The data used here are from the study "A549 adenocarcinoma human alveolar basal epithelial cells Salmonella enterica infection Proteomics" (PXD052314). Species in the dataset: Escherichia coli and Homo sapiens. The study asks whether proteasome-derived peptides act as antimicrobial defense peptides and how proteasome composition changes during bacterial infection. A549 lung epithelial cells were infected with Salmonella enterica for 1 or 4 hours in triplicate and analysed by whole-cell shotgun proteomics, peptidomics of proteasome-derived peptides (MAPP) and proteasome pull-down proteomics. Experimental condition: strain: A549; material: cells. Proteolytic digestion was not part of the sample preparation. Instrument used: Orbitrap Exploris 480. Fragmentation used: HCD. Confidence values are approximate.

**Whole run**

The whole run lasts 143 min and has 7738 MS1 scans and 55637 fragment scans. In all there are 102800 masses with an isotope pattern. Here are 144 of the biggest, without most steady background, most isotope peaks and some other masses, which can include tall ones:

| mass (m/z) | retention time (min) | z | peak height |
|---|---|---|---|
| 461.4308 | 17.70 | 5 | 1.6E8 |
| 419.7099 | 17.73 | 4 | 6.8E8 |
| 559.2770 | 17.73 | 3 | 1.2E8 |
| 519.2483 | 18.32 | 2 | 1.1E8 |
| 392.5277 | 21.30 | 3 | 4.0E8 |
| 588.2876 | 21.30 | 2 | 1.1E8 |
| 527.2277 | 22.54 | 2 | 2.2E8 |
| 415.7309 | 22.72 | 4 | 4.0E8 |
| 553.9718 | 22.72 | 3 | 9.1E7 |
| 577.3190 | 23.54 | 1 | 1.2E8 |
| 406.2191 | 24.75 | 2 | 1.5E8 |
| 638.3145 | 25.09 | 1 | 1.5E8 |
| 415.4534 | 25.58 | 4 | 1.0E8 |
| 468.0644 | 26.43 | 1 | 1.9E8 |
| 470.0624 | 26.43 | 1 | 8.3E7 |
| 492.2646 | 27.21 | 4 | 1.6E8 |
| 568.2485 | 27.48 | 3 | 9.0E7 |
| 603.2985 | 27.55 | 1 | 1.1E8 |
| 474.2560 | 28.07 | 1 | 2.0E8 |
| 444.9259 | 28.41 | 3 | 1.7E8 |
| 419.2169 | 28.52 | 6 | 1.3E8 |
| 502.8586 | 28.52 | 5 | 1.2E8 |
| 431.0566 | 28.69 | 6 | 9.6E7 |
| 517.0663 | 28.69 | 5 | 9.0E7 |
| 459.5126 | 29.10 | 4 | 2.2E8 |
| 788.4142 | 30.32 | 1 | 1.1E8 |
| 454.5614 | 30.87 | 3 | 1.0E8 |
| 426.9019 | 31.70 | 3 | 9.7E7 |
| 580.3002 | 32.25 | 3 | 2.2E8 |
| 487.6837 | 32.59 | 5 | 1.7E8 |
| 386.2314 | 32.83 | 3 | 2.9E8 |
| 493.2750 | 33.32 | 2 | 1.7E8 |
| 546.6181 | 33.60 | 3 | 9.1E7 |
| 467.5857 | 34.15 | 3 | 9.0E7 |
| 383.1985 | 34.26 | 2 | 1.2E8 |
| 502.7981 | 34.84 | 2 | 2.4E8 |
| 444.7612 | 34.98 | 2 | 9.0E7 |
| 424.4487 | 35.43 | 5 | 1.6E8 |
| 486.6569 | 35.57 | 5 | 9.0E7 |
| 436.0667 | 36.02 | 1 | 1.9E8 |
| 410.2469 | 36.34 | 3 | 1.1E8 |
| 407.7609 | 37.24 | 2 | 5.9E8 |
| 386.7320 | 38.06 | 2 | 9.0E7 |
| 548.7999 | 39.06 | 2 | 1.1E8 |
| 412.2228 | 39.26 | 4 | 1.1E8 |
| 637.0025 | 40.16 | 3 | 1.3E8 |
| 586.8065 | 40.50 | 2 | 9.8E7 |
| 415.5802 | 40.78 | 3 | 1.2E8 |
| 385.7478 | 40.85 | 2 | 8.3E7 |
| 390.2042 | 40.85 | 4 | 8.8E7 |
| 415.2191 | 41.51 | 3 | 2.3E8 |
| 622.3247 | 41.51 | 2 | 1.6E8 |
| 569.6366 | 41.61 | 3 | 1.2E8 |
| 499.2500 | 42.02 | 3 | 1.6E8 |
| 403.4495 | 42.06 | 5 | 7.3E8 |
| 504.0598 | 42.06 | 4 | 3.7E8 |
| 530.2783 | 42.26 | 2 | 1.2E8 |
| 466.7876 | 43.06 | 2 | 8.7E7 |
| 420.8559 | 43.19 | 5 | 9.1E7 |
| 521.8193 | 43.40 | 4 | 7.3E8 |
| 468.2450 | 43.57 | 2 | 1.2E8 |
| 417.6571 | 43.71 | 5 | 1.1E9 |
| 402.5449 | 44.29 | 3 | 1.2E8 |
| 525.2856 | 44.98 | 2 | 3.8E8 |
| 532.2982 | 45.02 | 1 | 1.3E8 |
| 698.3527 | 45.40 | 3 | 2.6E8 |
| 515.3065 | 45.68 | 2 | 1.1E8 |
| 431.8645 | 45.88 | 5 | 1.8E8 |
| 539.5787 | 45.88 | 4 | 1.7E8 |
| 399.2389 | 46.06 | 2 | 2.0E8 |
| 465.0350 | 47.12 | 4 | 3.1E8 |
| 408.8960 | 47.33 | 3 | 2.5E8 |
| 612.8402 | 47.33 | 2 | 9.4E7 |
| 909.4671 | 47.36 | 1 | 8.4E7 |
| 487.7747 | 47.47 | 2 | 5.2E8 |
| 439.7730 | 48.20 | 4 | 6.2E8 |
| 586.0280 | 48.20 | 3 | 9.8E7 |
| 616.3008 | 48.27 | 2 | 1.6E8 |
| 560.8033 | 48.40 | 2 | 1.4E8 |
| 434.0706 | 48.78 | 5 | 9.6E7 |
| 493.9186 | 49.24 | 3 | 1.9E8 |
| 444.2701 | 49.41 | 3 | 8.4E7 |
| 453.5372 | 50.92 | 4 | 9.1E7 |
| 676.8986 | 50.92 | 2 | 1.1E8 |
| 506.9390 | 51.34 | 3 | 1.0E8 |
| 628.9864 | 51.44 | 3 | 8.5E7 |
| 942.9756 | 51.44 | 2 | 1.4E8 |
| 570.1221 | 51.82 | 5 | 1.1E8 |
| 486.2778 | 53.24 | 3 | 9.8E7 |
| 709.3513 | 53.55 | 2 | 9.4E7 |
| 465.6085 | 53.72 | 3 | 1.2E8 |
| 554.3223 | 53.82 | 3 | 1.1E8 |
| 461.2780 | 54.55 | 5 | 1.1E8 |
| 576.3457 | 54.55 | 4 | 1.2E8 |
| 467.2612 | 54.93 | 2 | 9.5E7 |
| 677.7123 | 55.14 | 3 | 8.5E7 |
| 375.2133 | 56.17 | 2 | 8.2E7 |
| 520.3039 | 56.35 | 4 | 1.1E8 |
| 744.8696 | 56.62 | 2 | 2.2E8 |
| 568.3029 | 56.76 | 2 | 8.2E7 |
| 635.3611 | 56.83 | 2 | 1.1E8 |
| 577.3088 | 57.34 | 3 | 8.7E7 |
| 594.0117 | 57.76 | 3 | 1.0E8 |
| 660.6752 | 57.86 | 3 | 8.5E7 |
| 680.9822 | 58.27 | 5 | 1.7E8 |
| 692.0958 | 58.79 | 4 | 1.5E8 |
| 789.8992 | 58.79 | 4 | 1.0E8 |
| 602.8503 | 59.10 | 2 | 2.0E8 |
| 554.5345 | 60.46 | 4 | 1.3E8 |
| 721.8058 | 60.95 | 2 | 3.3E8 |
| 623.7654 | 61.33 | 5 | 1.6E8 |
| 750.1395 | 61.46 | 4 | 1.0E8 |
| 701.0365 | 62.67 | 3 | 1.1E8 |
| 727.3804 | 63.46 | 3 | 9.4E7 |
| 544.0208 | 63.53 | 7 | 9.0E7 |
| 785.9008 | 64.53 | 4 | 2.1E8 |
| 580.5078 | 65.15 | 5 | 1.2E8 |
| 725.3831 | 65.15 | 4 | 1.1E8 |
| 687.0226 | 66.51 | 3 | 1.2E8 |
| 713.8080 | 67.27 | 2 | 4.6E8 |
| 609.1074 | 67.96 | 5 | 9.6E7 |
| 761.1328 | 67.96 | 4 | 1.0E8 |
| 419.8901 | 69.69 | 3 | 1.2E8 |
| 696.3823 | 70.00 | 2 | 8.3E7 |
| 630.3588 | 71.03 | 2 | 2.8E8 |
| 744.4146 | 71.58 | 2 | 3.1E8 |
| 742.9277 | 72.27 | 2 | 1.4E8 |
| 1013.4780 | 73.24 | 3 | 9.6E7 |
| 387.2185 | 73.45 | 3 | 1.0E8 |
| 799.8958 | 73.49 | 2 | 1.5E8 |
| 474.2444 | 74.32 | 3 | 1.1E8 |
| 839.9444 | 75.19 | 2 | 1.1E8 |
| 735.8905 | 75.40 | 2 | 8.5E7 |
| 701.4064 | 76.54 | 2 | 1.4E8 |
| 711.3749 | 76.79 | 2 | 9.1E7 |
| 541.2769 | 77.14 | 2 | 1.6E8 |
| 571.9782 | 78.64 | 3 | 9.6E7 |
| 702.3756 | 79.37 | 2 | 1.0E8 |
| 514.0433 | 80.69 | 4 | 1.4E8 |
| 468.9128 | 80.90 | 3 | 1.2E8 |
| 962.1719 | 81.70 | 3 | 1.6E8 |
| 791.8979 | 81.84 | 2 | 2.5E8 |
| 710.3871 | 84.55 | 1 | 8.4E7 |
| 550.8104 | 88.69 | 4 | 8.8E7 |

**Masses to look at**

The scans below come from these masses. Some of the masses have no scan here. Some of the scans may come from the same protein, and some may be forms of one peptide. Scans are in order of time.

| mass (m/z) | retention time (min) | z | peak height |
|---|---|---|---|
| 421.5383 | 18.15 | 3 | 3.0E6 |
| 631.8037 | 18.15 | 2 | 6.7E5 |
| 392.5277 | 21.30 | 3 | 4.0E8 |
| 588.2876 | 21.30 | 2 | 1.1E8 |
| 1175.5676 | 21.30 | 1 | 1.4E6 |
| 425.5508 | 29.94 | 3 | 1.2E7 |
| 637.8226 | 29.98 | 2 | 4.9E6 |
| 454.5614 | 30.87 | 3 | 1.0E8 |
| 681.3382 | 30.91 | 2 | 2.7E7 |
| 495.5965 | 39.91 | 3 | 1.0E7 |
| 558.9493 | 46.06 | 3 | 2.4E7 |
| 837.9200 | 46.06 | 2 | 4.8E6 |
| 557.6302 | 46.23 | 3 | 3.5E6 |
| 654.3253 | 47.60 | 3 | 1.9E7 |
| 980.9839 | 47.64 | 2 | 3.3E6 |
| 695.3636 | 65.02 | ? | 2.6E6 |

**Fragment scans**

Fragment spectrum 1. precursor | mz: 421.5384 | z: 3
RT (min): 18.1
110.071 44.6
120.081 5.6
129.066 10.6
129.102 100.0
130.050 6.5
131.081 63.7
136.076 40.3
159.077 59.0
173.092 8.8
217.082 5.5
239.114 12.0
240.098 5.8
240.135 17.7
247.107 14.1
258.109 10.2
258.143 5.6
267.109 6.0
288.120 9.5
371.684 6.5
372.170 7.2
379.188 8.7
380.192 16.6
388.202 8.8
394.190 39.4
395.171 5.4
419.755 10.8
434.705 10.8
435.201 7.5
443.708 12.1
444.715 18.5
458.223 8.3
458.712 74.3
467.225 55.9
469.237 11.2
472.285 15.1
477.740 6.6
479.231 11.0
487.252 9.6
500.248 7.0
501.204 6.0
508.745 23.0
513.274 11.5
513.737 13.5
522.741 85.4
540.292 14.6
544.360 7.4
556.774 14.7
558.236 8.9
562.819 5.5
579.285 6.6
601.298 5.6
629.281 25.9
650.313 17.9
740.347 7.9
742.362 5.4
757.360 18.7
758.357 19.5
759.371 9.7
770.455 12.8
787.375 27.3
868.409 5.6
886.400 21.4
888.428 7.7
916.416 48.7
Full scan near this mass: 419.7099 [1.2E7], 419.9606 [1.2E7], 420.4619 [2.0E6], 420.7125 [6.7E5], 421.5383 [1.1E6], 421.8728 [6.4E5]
Proposed peptide: SAEKAYHEQLS [0.99]
From: Tubulin alpha-1B chain (TUBA1B, P68363) (or a close relative)
Fragment ions:
- immonium H, 110.071
- a2, 131.081
- immonium Y, 136.076
- b2, 159.077
- internal HE-CO, 239.114
- internal EQ-H2O, 240.098
- internal EK-H2O, 240.135
- internal EQ, 258.109
- internal EK, 258.143
- internal HE, 267.109
- b3, 288.120
- b7^2, 394.190
- y4-H2O, 458.223
- b8^2, 458.712
- b5-H2O, 469.237
- b5, 487.252
- b9-H2O^2, 513.737
- b9^2, 522.741
- b10^2, 579.285
- b6, 650.313
- b7, 787.375
- a8, 888.428
- b8, 916.416

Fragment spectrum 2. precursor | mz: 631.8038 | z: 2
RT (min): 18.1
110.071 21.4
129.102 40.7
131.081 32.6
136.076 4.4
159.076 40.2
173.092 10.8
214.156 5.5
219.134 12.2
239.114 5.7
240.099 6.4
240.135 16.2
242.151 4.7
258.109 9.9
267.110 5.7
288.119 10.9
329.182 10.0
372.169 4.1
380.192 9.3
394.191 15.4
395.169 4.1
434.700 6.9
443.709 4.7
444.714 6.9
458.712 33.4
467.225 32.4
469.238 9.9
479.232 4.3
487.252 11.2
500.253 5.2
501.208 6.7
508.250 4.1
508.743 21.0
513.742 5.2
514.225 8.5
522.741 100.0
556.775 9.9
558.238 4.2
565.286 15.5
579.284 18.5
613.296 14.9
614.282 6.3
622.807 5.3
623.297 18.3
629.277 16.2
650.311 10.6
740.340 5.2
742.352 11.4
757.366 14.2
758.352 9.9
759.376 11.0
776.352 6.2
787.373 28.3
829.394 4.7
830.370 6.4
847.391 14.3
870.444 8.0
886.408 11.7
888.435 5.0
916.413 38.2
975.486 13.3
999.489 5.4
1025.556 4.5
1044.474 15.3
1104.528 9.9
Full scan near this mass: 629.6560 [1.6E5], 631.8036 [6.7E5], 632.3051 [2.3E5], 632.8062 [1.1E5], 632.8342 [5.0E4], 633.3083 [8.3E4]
The same neutral mass as scan 1, at another charge and at about the same time. The peaks in common include scan 1's b5, b6, b7, b7^2, b8, b8^2, b9^2 and b10^2.
Proposed peptide: SAEKAYHEQLS [0.99]
From: Tubulin alpha-1B chain (TUBA1B, P68363) (or a close relative)
Fragment ions:
- immonium H, 110.071
- a2, 131.081
- immonium Y, 136.076
- b2, 159.076
- internal QL-CO, 214.156
- y2, 219.134
- internal HE-CO, 239.114
- internal EQ-H2O, 240.099
- internal QL, 242.151
- internal EQ, 258.109
- internal HE, 267.110
- b3, 288.119
- y3-H2O, 329.182
- internal AYH, 372.169
- b7^2, 394.191
- internal HEQ, 395.169
- b8^2, 458.712
- b5-H2O, 469.238
- b5, 487.252
- internal AYHE, 501.208
- internal HEQL, 508.250
- b9-H2O^2, 513.742
- b9-NH3^2, 514.225
- b9^2, 522.741
- b10^2, 579.284
- y5, 613.296
- p-H2O^2, 622.807
- p-NH3^2, 623.297
- b6, 650.311
- y6-H2O, 758.352
- a7, 759.376
- y6, 776.352
- b7, 787.373
- y7-H2O, 829.394
- y7-NH3, 830.370
- y7, 847.391
- b8, 916.413
- y8, 975.486
- b9, 1044.474
- y9, 1104.528

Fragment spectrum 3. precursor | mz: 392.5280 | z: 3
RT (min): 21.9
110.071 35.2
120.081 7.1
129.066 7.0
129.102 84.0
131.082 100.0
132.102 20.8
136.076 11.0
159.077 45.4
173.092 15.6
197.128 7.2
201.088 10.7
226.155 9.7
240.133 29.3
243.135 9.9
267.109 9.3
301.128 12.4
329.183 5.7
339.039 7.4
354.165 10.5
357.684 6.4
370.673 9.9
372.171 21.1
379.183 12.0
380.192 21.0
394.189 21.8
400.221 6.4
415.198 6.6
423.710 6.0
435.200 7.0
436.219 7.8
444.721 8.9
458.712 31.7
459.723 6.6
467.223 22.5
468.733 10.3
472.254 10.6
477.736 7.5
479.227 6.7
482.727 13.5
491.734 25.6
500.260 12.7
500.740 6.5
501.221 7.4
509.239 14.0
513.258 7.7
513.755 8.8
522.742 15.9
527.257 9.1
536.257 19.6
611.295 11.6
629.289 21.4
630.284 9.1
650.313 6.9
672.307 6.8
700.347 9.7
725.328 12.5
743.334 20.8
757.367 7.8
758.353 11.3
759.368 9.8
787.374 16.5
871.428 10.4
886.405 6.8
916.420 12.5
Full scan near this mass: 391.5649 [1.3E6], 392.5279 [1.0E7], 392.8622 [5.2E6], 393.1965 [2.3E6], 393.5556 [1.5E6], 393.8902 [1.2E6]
Against scan 2, the neutral mass is about 87.03 Da lighter. The peaks in common include scan 2's b2, b6, b7, b7^2, b8, b8^2 and b9^2. Shifted by that mass: scan 2's y2 to 132.102 (y1 here).
Proposed peptide: SAEKAYHEQL [0.99]
From: Tubulin alpha-1B chain (TUBA1B, P68363) (or a close relative)
Fragment ions:
- immonium H, 110.071
- a2, 131.082
- y1, 132.102
- immonium Y, 136.076
- b2, 159.077
- internal AE-CO, 173.092
- internal AE, 201.088
- y2-NH3, 243.135
- internal HE, 267.109
- internal YH, 301.128
- internal AEK, 329.183
- b7^2, 394.189
- internal AEKA, 400.221
- y7-NH3^2, 436.219
- b8^2, 458.712
- internal KAYH, 500.260
- y8-NH3^2, 500.740
- y4-NH3, 509.239
- b9^2, 522.742
- y9-NH3^2, 536.257
- b6, 650.313
- y6-NH3, 743.334
- b7, 787.374
- y7-NH3, 871.428
- b8, 916.420

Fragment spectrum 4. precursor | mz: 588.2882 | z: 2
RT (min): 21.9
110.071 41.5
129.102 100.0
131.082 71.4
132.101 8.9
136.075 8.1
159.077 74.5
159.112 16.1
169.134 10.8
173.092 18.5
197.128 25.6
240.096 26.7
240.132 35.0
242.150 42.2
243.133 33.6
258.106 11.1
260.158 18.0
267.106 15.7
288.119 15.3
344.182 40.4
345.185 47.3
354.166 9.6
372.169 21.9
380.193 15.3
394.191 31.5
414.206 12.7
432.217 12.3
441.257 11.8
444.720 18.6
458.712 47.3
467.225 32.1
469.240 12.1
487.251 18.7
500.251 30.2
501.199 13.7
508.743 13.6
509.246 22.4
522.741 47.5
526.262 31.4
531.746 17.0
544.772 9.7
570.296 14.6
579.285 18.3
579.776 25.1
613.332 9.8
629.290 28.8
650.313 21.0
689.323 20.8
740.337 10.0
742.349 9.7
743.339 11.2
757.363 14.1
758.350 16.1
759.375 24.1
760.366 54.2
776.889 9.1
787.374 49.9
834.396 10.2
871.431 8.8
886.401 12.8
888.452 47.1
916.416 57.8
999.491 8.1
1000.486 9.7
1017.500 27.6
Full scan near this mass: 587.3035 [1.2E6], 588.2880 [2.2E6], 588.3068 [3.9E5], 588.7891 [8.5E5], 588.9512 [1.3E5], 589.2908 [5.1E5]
Same neutral mass as scan 3, in a different charge state and at about the same time. The peaks in common include that scan's b2, b6, b7, b7^2, b8, b8^2, b9^2 and y1.
Proposed peptide: SAEKAYHEQL [0.99]
From: Tubulin alpha-1B chain (TUBA1B, P68363) (or a close relative)
Fragment ions:
- immonium H, 110.071
- a2, 131.082
- y1, 132.101
- immonium Y, 136.075
- b2, 159.077
- internal EQ-H2O, 240.096
- y2-H2O, 242.150
- y2-NH3, 243.133
- internal EQ, 258.106
- y2, 260.158
- internal HE, 267.106
- b3, 288.119
- internal AYH, 372.169
- b7^2, 394.191
- b8^2, 458.712
- b5-H2O, 469.240
- b5, 487.251
- y8-H2O^2, 500.251
- b9^2, 522.741
- y4, 526.262
- y9^2, 544.772
- p-H2O^2, 579.285
- p-NH3^2, 579.776
- b6, 650.313
- y5, 689.323
- y6-H2O, 742.349
- y6-NH3, 743.339
- a7, 759.375
- y6, 760.366
- b7, 787.374
- y7-NH3, 871.431
- y7, 888.452
- b8, 916.416
- y8-H2O, 999.491
- y8-H2O+i, 1000.486
- y8, 1017.500

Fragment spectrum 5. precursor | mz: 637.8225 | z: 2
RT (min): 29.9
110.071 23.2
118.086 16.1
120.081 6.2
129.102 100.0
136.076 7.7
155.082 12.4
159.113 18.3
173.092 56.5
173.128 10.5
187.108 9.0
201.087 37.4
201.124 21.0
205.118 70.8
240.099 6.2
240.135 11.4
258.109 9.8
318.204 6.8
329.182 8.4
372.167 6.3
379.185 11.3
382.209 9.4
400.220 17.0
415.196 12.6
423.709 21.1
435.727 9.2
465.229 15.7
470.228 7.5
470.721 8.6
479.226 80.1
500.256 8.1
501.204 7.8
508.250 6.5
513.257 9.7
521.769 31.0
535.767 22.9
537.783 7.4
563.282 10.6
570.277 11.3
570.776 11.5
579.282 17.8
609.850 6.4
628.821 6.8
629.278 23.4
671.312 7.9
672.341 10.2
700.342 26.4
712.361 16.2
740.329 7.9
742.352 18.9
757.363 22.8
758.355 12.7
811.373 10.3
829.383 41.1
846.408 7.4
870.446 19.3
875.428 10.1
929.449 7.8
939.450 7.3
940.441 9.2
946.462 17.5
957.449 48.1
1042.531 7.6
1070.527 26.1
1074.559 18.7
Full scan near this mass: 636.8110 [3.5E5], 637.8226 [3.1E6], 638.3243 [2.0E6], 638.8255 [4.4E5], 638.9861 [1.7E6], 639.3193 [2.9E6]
Proposed peptide: AEKAYHEQLSV [0.99]
From: Tubulin alpha-1B chain (TUBA1B, P68363) (or a close relative)
Fragment ions:
- immonium H, 110.071
- y1, 118.086
- immonium Y, 136.076
- a2, 173.092
- internal LS-CO, 173.128
- y2-H2O, 187.108
- b2, 201.087
- internal LS, 201.124
- y2, 205.118
- internal EQ-H2O, 240.099
- internal EQ, 258.109
- y3, 318.204
- b3, 329.182
- internal AYH, 372.167
- b4-H2O, 382.209
- b4, 400.220
- b7^2, 415.196
- b8^2, 479.226
- internal HEQL, 508.250
- b9^2, 535.767
- y9^2, 537.783
- b5, 563.282
- b10-H2O^2, 570.277
- b10-H2O^2+i, 570.776
- b10^2, 579.282
- p-H2O^2, 628.821
- b6, 700.342
- y6, 712.361
- b7-H2O, 811.373
- b7, 829.383
- y7, 875.428
- a8, 929.449
- y8, 946.462
- b8, 957.449
- a9, 1042.531
- b9, 1070.527
- y9, 1074.559

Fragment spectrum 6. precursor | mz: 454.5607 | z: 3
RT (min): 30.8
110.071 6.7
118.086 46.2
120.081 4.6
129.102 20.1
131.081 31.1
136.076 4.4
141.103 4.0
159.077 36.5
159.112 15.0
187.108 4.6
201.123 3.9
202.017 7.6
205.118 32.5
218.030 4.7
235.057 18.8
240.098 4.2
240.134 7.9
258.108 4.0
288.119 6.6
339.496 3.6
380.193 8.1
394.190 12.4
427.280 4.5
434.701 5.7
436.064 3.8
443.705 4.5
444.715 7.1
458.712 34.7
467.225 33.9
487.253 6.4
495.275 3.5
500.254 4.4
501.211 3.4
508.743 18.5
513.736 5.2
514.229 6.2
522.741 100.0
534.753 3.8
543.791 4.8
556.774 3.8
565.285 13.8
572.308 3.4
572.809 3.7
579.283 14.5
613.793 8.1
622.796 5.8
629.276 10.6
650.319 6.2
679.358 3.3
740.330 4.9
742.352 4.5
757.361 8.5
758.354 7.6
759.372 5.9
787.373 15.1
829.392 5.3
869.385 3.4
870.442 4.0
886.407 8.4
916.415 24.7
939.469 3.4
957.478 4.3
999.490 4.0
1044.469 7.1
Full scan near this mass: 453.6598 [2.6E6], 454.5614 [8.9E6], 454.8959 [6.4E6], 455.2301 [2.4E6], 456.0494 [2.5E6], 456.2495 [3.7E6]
Relative to scan 5, the neutral mass is about 87.03 Da heavier. Shared peaks include that scan's y1 and y2. Moved by the same mass: scan 5's b2 to 288.119 (b3 here), b4 to 487.253 (b5 here), b5 to 650.319 (b6 here), b6 to 787.373 (b7 here), b7 to 916.415 (b8 here).
Proposed peptide: SAEKAYHEQLSV [0.99]
From: Tubulin alpha-1B chain (TUBA1B, P68363) (or a close relative)
Fragment ions:
- immonium H, 110.071
- y1, 118.086
- a2, 131.081
- immonium Y, 136.076
- b2, 159.077
- y2-H2O, 187.108
- internal LS, 201.123
- y2, 205.118
- internal EQ-H2O, 240.098
- internal EQ, 258.108
- b3, 288.119
- b7^2, 394.190
- b8^2, 458.712
- b5, 487.253
- internal AYHE, 501.211
- b9-H2O^2, 513.736
- b9-NH3^2, 514.229
- b9^2, 522.741
- b10^2, 579.283
- b11-H2O^2, 613.793
- b11^2, 622.796
- b6, 650.319
- b7, 787.373
- b8, 916.415
- b9, 1044.469

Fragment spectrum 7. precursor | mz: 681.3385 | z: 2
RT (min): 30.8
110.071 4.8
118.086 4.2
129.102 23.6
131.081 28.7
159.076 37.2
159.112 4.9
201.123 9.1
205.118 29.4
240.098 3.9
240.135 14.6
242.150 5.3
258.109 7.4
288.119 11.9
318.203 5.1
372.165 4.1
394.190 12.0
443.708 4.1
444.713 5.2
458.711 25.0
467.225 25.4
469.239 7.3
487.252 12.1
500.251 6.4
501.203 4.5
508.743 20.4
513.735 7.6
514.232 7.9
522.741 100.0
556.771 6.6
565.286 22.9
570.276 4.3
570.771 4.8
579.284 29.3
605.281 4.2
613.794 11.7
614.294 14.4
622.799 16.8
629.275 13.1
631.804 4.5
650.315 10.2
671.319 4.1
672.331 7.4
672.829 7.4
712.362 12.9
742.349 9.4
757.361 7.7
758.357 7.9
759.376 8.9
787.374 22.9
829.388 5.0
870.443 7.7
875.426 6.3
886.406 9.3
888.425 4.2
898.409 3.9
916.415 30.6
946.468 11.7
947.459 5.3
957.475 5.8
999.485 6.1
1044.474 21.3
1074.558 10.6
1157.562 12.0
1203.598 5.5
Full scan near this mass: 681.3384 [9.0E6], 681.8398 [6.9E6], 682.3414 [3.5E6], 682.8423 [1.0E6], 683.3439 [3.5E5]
The same neutral mass as scan 6, in a different charge state and at about the same time. Recurring here: scan 6's b8, b8^2, b9, b9^2, b10^2, b11^2, y1 and y2.
Proposed peptide: SAEKAYHEQLSV [0.99]
From: Tubulin alpha-1B chain (TUBA1B, P68363) (or a close relative)
Fragment ions:
- immonium H, 110.071
- y1, 118.086
- a2, 131.081
- b2, 159.076
- internal LS, 201.123
- y2, 205.118
- internal EQ-H2O, 240.098
- internal QL, 242.150
- internal EQ, 258.109
- b3, 288.119
- y3, 318.203
- internal AYH, 372.165
- b7^2, 394.190
- b8^2, 458.711
- b5-H2O, 469.239
- b5, 487.252
- b9-H2O^2, 513.735
- b9-NH3^2, 514.232
- b9^2, 522.741
- b10-H2O^2, 570.276
- b10-NH3^2, 570.771
- b10^2, 579.284
- b11-H2O^2, 613.794
- b11-H2O^2+i, 614.294
- b11^2, 622.799
- b6, 650.315
- p-H2O^2, 672.331
- p-NH3^2, 672.829
- y6, 712.362
- a7, 759.376
- b7, 787.374
- y7, 875.426
- a8, 888.425
- b8-H2O, 898.409
- b8, 916.415
- y8, 946.468
- b9, 1044.474
- y9, 1074.558
- b10, 1157.562
- y10, 1203.598

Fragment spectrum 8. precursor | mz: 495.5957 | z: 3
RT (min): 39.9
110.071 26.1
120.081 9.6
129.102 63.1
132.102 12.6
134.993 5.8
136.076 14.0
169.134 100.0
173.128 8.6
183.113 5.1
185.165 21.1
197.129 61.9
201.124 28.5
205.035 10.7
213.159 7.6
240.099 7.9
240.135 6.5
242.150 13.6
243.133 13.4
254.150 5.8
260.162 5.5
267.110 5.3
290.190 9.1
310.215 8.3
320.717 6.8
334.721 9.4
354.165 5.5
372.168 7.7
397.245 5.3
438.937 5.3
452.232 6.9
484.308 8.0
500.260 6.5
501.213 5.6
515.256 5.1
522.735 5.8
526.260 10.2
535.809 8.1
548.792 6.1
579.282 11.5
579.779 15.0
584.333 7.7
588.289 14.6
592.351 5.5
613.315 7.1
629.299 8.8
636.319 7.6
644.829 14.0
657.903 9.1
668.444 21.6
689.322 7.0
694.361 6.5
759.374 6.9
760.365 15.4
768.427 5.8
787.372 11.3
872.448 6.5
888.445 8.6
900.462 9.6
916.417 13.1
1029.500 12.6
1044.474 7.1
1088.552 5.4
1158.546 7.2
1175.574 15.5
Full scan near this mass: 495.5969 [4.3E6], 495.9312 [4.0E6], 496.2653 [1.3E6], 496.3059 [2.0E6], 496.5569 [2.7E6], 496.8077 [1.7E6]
Relative to scan 3, this peptide measures about 309.20 Da heavier. Shared peaks include that scan's y1. Shifted by that mass, divided by the ion's charge: scan 3's b7^2 to 548.792 (b10^2 here), b8^2 to 613.315 (b11^2 here).
Proposed peptide: PVISAEKAYHEQL [0.99]
From: Tubulin alpha-1B chain (TUBA1B, P68363) (or a close relative)
Fragment ions:
- immonium H, 110.071
- y1, 132.102
- immonium Y, 136.076
- a2, 169.134
- internal IS-CO, 173.128
- internal IS-H2O, 183.113
- internal VI-CO, 185.165
- b2, 197.129
- internal IS, 201.124
- internal VI, 213.159
- y2-H2O, 242.150
- y2-NH3, 243.133
- y2, 260.162
- internal HE, 267.110
- b3, 310.215
- y6-NH3^2, 372.168
- b4, 397.245
- internal KAYH, 500.260
- internal AYHE, 501.213
- y4, 526.260
- b10^2, 548.792
- y10-H2O^2, 579.282
- y10-NH3^2, 579.779
- y10^2, 588.289
- b11^2, 613.315
- y11-NH3^2, 636.319
- y11^2, 644.829
- y5, 689.322
- y12^2, 694.361
- y6, 760.365
- y7, 888.445
- y9, 1088.552
- y10-NH3, 1158.546
- y10, 1175.574

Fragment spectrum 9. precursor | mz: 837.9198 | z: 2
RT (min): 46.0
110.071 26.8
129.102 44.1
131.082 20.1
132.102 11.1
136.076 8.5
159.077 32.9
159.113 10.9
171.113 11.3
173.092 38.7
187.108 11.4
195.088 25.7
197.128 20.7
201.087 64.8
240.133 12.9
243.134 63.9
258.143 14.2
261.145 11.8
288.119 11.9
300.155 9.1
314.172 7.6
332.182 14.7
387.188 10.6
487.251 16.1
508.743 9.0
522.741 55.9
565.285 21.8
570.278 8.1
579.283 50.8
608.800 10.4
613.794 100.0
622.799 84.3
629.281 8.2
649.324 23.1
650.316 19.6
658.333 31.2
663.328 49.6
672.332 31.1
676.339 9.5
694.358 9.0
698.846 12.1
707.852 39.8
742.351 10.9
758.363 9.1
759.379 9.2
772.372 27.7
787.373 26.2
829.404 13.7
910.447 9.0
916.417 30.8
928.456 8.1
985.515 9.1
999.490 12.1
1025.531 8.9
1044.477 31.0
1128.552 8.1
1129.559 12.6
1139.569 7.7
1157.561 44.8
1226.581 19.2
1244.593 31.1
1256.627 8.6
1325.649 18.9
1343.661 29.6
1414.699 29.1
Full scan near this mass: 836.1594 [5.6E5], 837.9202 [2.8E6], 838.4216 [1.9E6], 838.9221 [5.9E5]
Against scan 7, this peptide measures about 313.16 Da heavier. Shared peaks include scan 7's b6, b7, b8, b9, b9^2, b10, b10^2 and b11^2. Moved by the same mass: scan 7's y6 to 1025.531 (y9 here).
Proposed peptide: SAEKAYHEQLSVAEI [0.99]
From: Tubulin alpha-1B chain (TUBA1B, P68363) (or a close relative)
Fragment ions:
- immonium H, 110.071
- a2, 131.082
- y1, 132.102
- immonium Y, 136.076
- b2, 159.077
- internal SV-CO, 159.113
- internal VA, 171.113
- internal AE-CO, 173.092
- internal SV, 187.108
- internal AE, 201.087
- internal EK-H2O, 240.133
- y2-H2O, 243.134
- internal EK, 258.143
- y2, 261.145
- b3, 288.119
- internal VAE, 300.155
- y3-H2O, 314.172
- y3, 332.182
- internal SVAE, 387.188
- b5, 487.251
- b9^2, 522.741
- b10-H2O^2, 570.278
- b10^2, 579.283
- b11-H2O^2, 613.794
- b11^2, 622.799
- b6, 650.316
- b12-H2O^2, 663.328
- b12^2, 672.332
- b13-H2O^2, 698.846
- b13^2, 707.852
- a7, 759.379
- b14^2, 772.372
- b7, 787.373
- p-NH3^2, 829.404
- b8, 916.417
- y9, 1025.531
- b9, 1044.477
- a10, 1129.559
- b10, 1157.561
- b11-H2O, 1226.581
- b11, 1244.593
- b12-H2O, 1325.649
- b12, 1343.661
- b13, 1414.699

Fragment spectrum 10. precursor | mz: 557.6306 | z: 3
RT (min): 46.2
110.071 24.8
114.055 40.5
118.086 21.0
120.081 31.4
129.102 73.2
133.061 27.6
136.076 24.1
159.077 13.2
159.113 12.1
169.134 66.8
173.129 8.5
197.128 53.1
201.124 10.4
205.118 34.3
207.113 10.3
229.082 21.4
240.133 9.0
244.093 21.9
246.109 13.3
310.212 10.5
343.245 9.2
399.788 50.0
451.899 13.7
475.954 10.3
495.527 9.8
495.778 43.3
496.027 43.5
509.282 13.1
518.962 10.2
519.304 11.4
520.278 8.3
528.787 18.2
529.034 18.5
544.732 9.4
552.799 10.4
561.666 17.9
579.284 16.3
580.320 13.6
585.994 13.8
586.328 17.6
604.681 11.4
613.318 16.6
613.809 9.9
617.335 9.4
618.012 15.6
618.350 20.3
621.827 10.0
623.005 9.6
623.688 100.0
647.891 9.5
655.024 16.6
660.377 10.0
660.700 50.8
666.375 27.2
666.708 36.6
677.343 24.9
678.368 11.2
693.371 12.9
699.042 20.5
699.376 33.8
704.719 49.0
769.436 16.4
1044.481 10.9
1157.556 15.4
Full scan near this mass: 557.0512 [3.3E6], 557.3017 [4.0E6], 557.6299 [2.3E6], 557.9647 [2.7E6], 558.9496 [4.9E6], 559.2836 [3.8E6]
Relative to scan 8, the neutral mass is about 186.10 Da heavier. Recurring here: that scan's b2, b3 and b11^2.
Proposed peptide: PVISAEKAYHEQLSV [0.90]
From: Tubulin alpha-1B chain (TUBA1B, P68363) (or a close relative)
Fragment ions:
- immonium H, 110.071
- y1, 118.086
- immonium Y, 136.076
- a2, 169.134
- b2, 197.128
- y2, 205.118
- b3, 310.212
- b11^2, 613.318
- b12^2, 677.343

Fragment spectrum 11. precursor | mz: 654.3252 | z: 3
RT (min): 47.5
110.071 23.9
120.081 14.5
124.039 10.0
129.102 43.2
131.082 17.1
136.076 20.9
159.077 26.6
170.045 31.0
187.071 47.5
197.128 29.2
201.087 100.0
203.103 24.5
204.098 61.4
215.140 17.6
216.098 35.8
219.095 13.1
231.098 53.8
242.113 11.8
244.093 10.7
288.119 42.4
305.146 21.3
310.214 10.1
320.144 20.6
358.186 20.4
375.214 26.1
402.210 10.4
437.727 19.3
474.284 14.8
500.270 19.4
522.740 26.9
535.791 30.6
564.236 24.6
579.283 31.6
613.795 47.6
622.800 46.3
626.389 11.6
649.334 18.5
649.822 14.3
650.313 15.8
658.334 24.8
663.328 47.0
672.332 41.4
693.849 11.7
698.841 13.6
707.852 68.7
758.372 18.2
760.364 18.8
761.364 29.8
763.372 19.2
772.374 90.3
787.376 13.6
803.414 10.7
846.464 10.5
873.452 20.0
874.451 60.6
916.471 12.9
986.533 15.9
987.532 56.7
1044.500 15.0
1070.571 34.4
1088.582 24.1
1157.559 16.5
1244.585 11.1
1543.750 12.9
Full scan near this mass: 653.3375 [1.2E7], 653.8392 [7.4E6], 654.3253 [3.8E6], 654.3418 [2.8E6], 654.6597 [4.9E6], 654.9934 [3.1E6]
Against scan 9, this peptide measures about 286.13 Da heavier. Recurring here: scan 9's b9^2, b10, b10^2, b11, b11^2, b12^2, b13^2 and b14^2.
Proposed peptide: SAEKAYHEQLSVAEITNA [0.99]
From: Tubulin alpha-1B chain (TUBA1B, P68363) (or a close relative)
Fragment ions:
- immonium H, 110.071
- a2, 131.082
- immonium Y, 136.076
- b2, 159.077
- y2-NH3, 187.071
- internal IT-H2O, 197.128
- internal AE, 201.087
- y2, 204.098
- internal IT, 215.140
- internal TN, 216.098
- b3, 288.119
- y3, 305.146
- b9^2, 522.740
- b10^2, 579.283
- b11-H2O^2, 613.795
- b11^2, 622.800
- b6, 650.313
- b12-H2O^2, 663.328
- b12^2, 672.332
- b13-H2O^2, 698.841
- b13^2, 707.852
- b14-H2O^2, 763.372
- b14^2, 772.374
- b7, 787.376
- b10, 1157.559
- b11, 1244.585
- b14, 1543.750

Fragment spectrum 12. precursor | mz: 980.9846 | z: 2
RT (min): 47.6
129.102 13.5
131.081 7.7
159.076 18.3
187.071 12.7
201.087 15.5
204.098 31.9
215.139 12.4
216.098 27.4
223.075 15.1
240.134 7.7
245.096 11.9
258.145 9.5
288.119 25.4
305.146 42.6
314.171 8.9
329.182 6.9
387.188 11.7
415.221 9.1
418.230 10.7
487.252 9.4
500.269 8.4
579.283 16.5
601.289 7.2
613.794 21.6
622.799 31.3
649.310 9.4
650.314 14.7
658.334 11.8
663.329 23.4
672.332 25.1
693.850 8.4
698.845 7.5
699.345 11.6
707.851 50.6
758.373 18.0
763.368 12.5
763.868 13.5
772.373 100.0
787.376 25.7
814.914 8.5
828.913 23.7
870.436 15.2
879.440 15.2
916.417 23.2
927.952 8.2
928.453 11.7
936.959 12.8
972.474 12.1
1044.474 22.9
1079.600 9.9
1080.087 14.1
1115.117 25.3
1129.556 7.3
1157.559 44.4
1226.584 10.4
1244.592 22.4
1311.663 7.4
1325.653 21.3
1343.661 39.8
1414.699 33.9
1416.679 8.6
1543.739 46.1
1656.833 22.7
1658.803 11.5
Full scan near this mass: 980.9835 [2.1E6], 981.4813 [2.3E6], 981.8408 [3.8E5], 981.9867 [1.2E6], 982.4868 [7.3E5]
Same neutral mass as scan 11, in a different charge state and at about the same time. The peaks in common include that scan's b11, b11^2, b12^2, b13^2, b14, b14^2, y2 and y3.
Proposed peptide: SAEKAYHEQLSVAEITNA [0.99]
From: Tubulin alpha-1B chain (TUBA1B, P68363) (or a close relative)
Fragment ions:
- a2, 131.081
- b2, 159.076
- y2-NH3, 187.071
- internal AE, 201.087
- y2, 204.098
- internal IT, 215.139
- internal TN, 216.098
- internal EK-H2O, 240.134
- internal EK, 258.145
- b3, 288.119
- y3, 305.146
- internal AEI, 314.171
- internal AEK, 329.182
- internal SVAE, 387.188
- internal AEIT, 415.221
- y4, 418.230
- b5, 487.252
- b10^2, 579.283
- y6-NH3, 601.289
- b11-H2O^2, 613.794
- b11^2, 622.799
- b6, 650.314
- b12-H2O^2, 663.329
- b12^2, 672.332
- b13-H2O^2, 698.845
- b13-NH3^2, 699.345
- b13^2, 707.851
- b14-H2O^2, 763.368
- b14-H2O^2+i, 763.868
- b14^2, 772.373
- b7, 787.376
- b15^2, 828.913
- b16-H2O^2, 870.436
- b16^2, 879.440
- b8, 916.417
- b17-NH3^2, 927.952
- b17-NH3^2+i, 928.453
- p-NH3^2, 972.474
- b9, 1044.474
- b10, 1157.559
- b11-H2O, 1226.584
- b11, 1244.592
- y12, 1311.663
- b12-H2O, 1325.653
- b12, 1343.661
- b13, 1414.699
- b14, 1543.739
- b15, 1656.833

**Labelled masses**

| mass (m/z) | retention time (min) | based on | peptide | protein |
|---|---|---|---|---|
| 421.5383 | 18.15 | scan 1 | SAEKAYHEQLS | TUBA1B (or a close relative) |
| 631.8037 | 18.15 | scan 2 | SAEKAYHEQLS | TUBA1B (or a close relative) |
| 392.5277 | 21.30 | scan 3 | SAEKAYHEQL | TUBA1B (or a close relative) |
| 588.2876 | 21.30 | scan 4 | SAEKAYHEQL | TUBA1B (or a close relative) |
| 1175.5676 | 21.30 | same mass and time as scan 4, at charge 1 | SAEKAYHEQL | TUBA1B (or a close relative) |
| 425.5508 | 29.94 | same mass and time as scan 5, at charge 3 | AEKAYHEQLSV | TUBA1B (or a close relative) |
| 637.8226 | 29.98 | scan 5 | AEKAYHEQLSV | TUBA1B (or a close relative) |
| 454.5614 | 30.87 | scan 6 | SAEKAYHEQLSV | TUBA1B (or a close relative) |
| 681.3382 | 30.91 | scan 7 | SAEKAYHEQLSV | TUBA1B (or a close relative) |
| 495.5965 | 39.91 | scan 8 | PVISAEKAYHEQL | TUBA1B (or a close relative) |
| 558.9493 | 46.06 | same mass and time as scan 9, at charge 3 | SAEKAYHEQLSVAEI | TUBA1B (or a close relative) |
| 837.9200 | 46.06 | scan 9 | SAEKAYHEQLSVAEI | TUBA1B (or a close relative) |
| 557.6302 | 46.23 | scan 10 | PVISAEKAYHEQLSV | TUBA1B (or a close relative) |
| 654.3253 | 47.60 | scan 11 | SAEKAYHEQLSVAEITNA | TUBA1B (or a close relative) |
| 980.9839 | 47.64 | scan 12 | SAEKAYHEQLSVAEITNA | TUBA1B (or a close relative) |
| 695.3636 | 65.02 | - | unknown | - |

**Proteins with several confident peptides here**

- Scans 1, 2, 3, 4, 5, 6, 7, 8, 9, 10, 11 and 12: 8 peptides of Tubulin alpha-1B chain (TUBA1B, P68363). These scans cover residues 274-294 of its 451 residues. Each could also come from a close relative.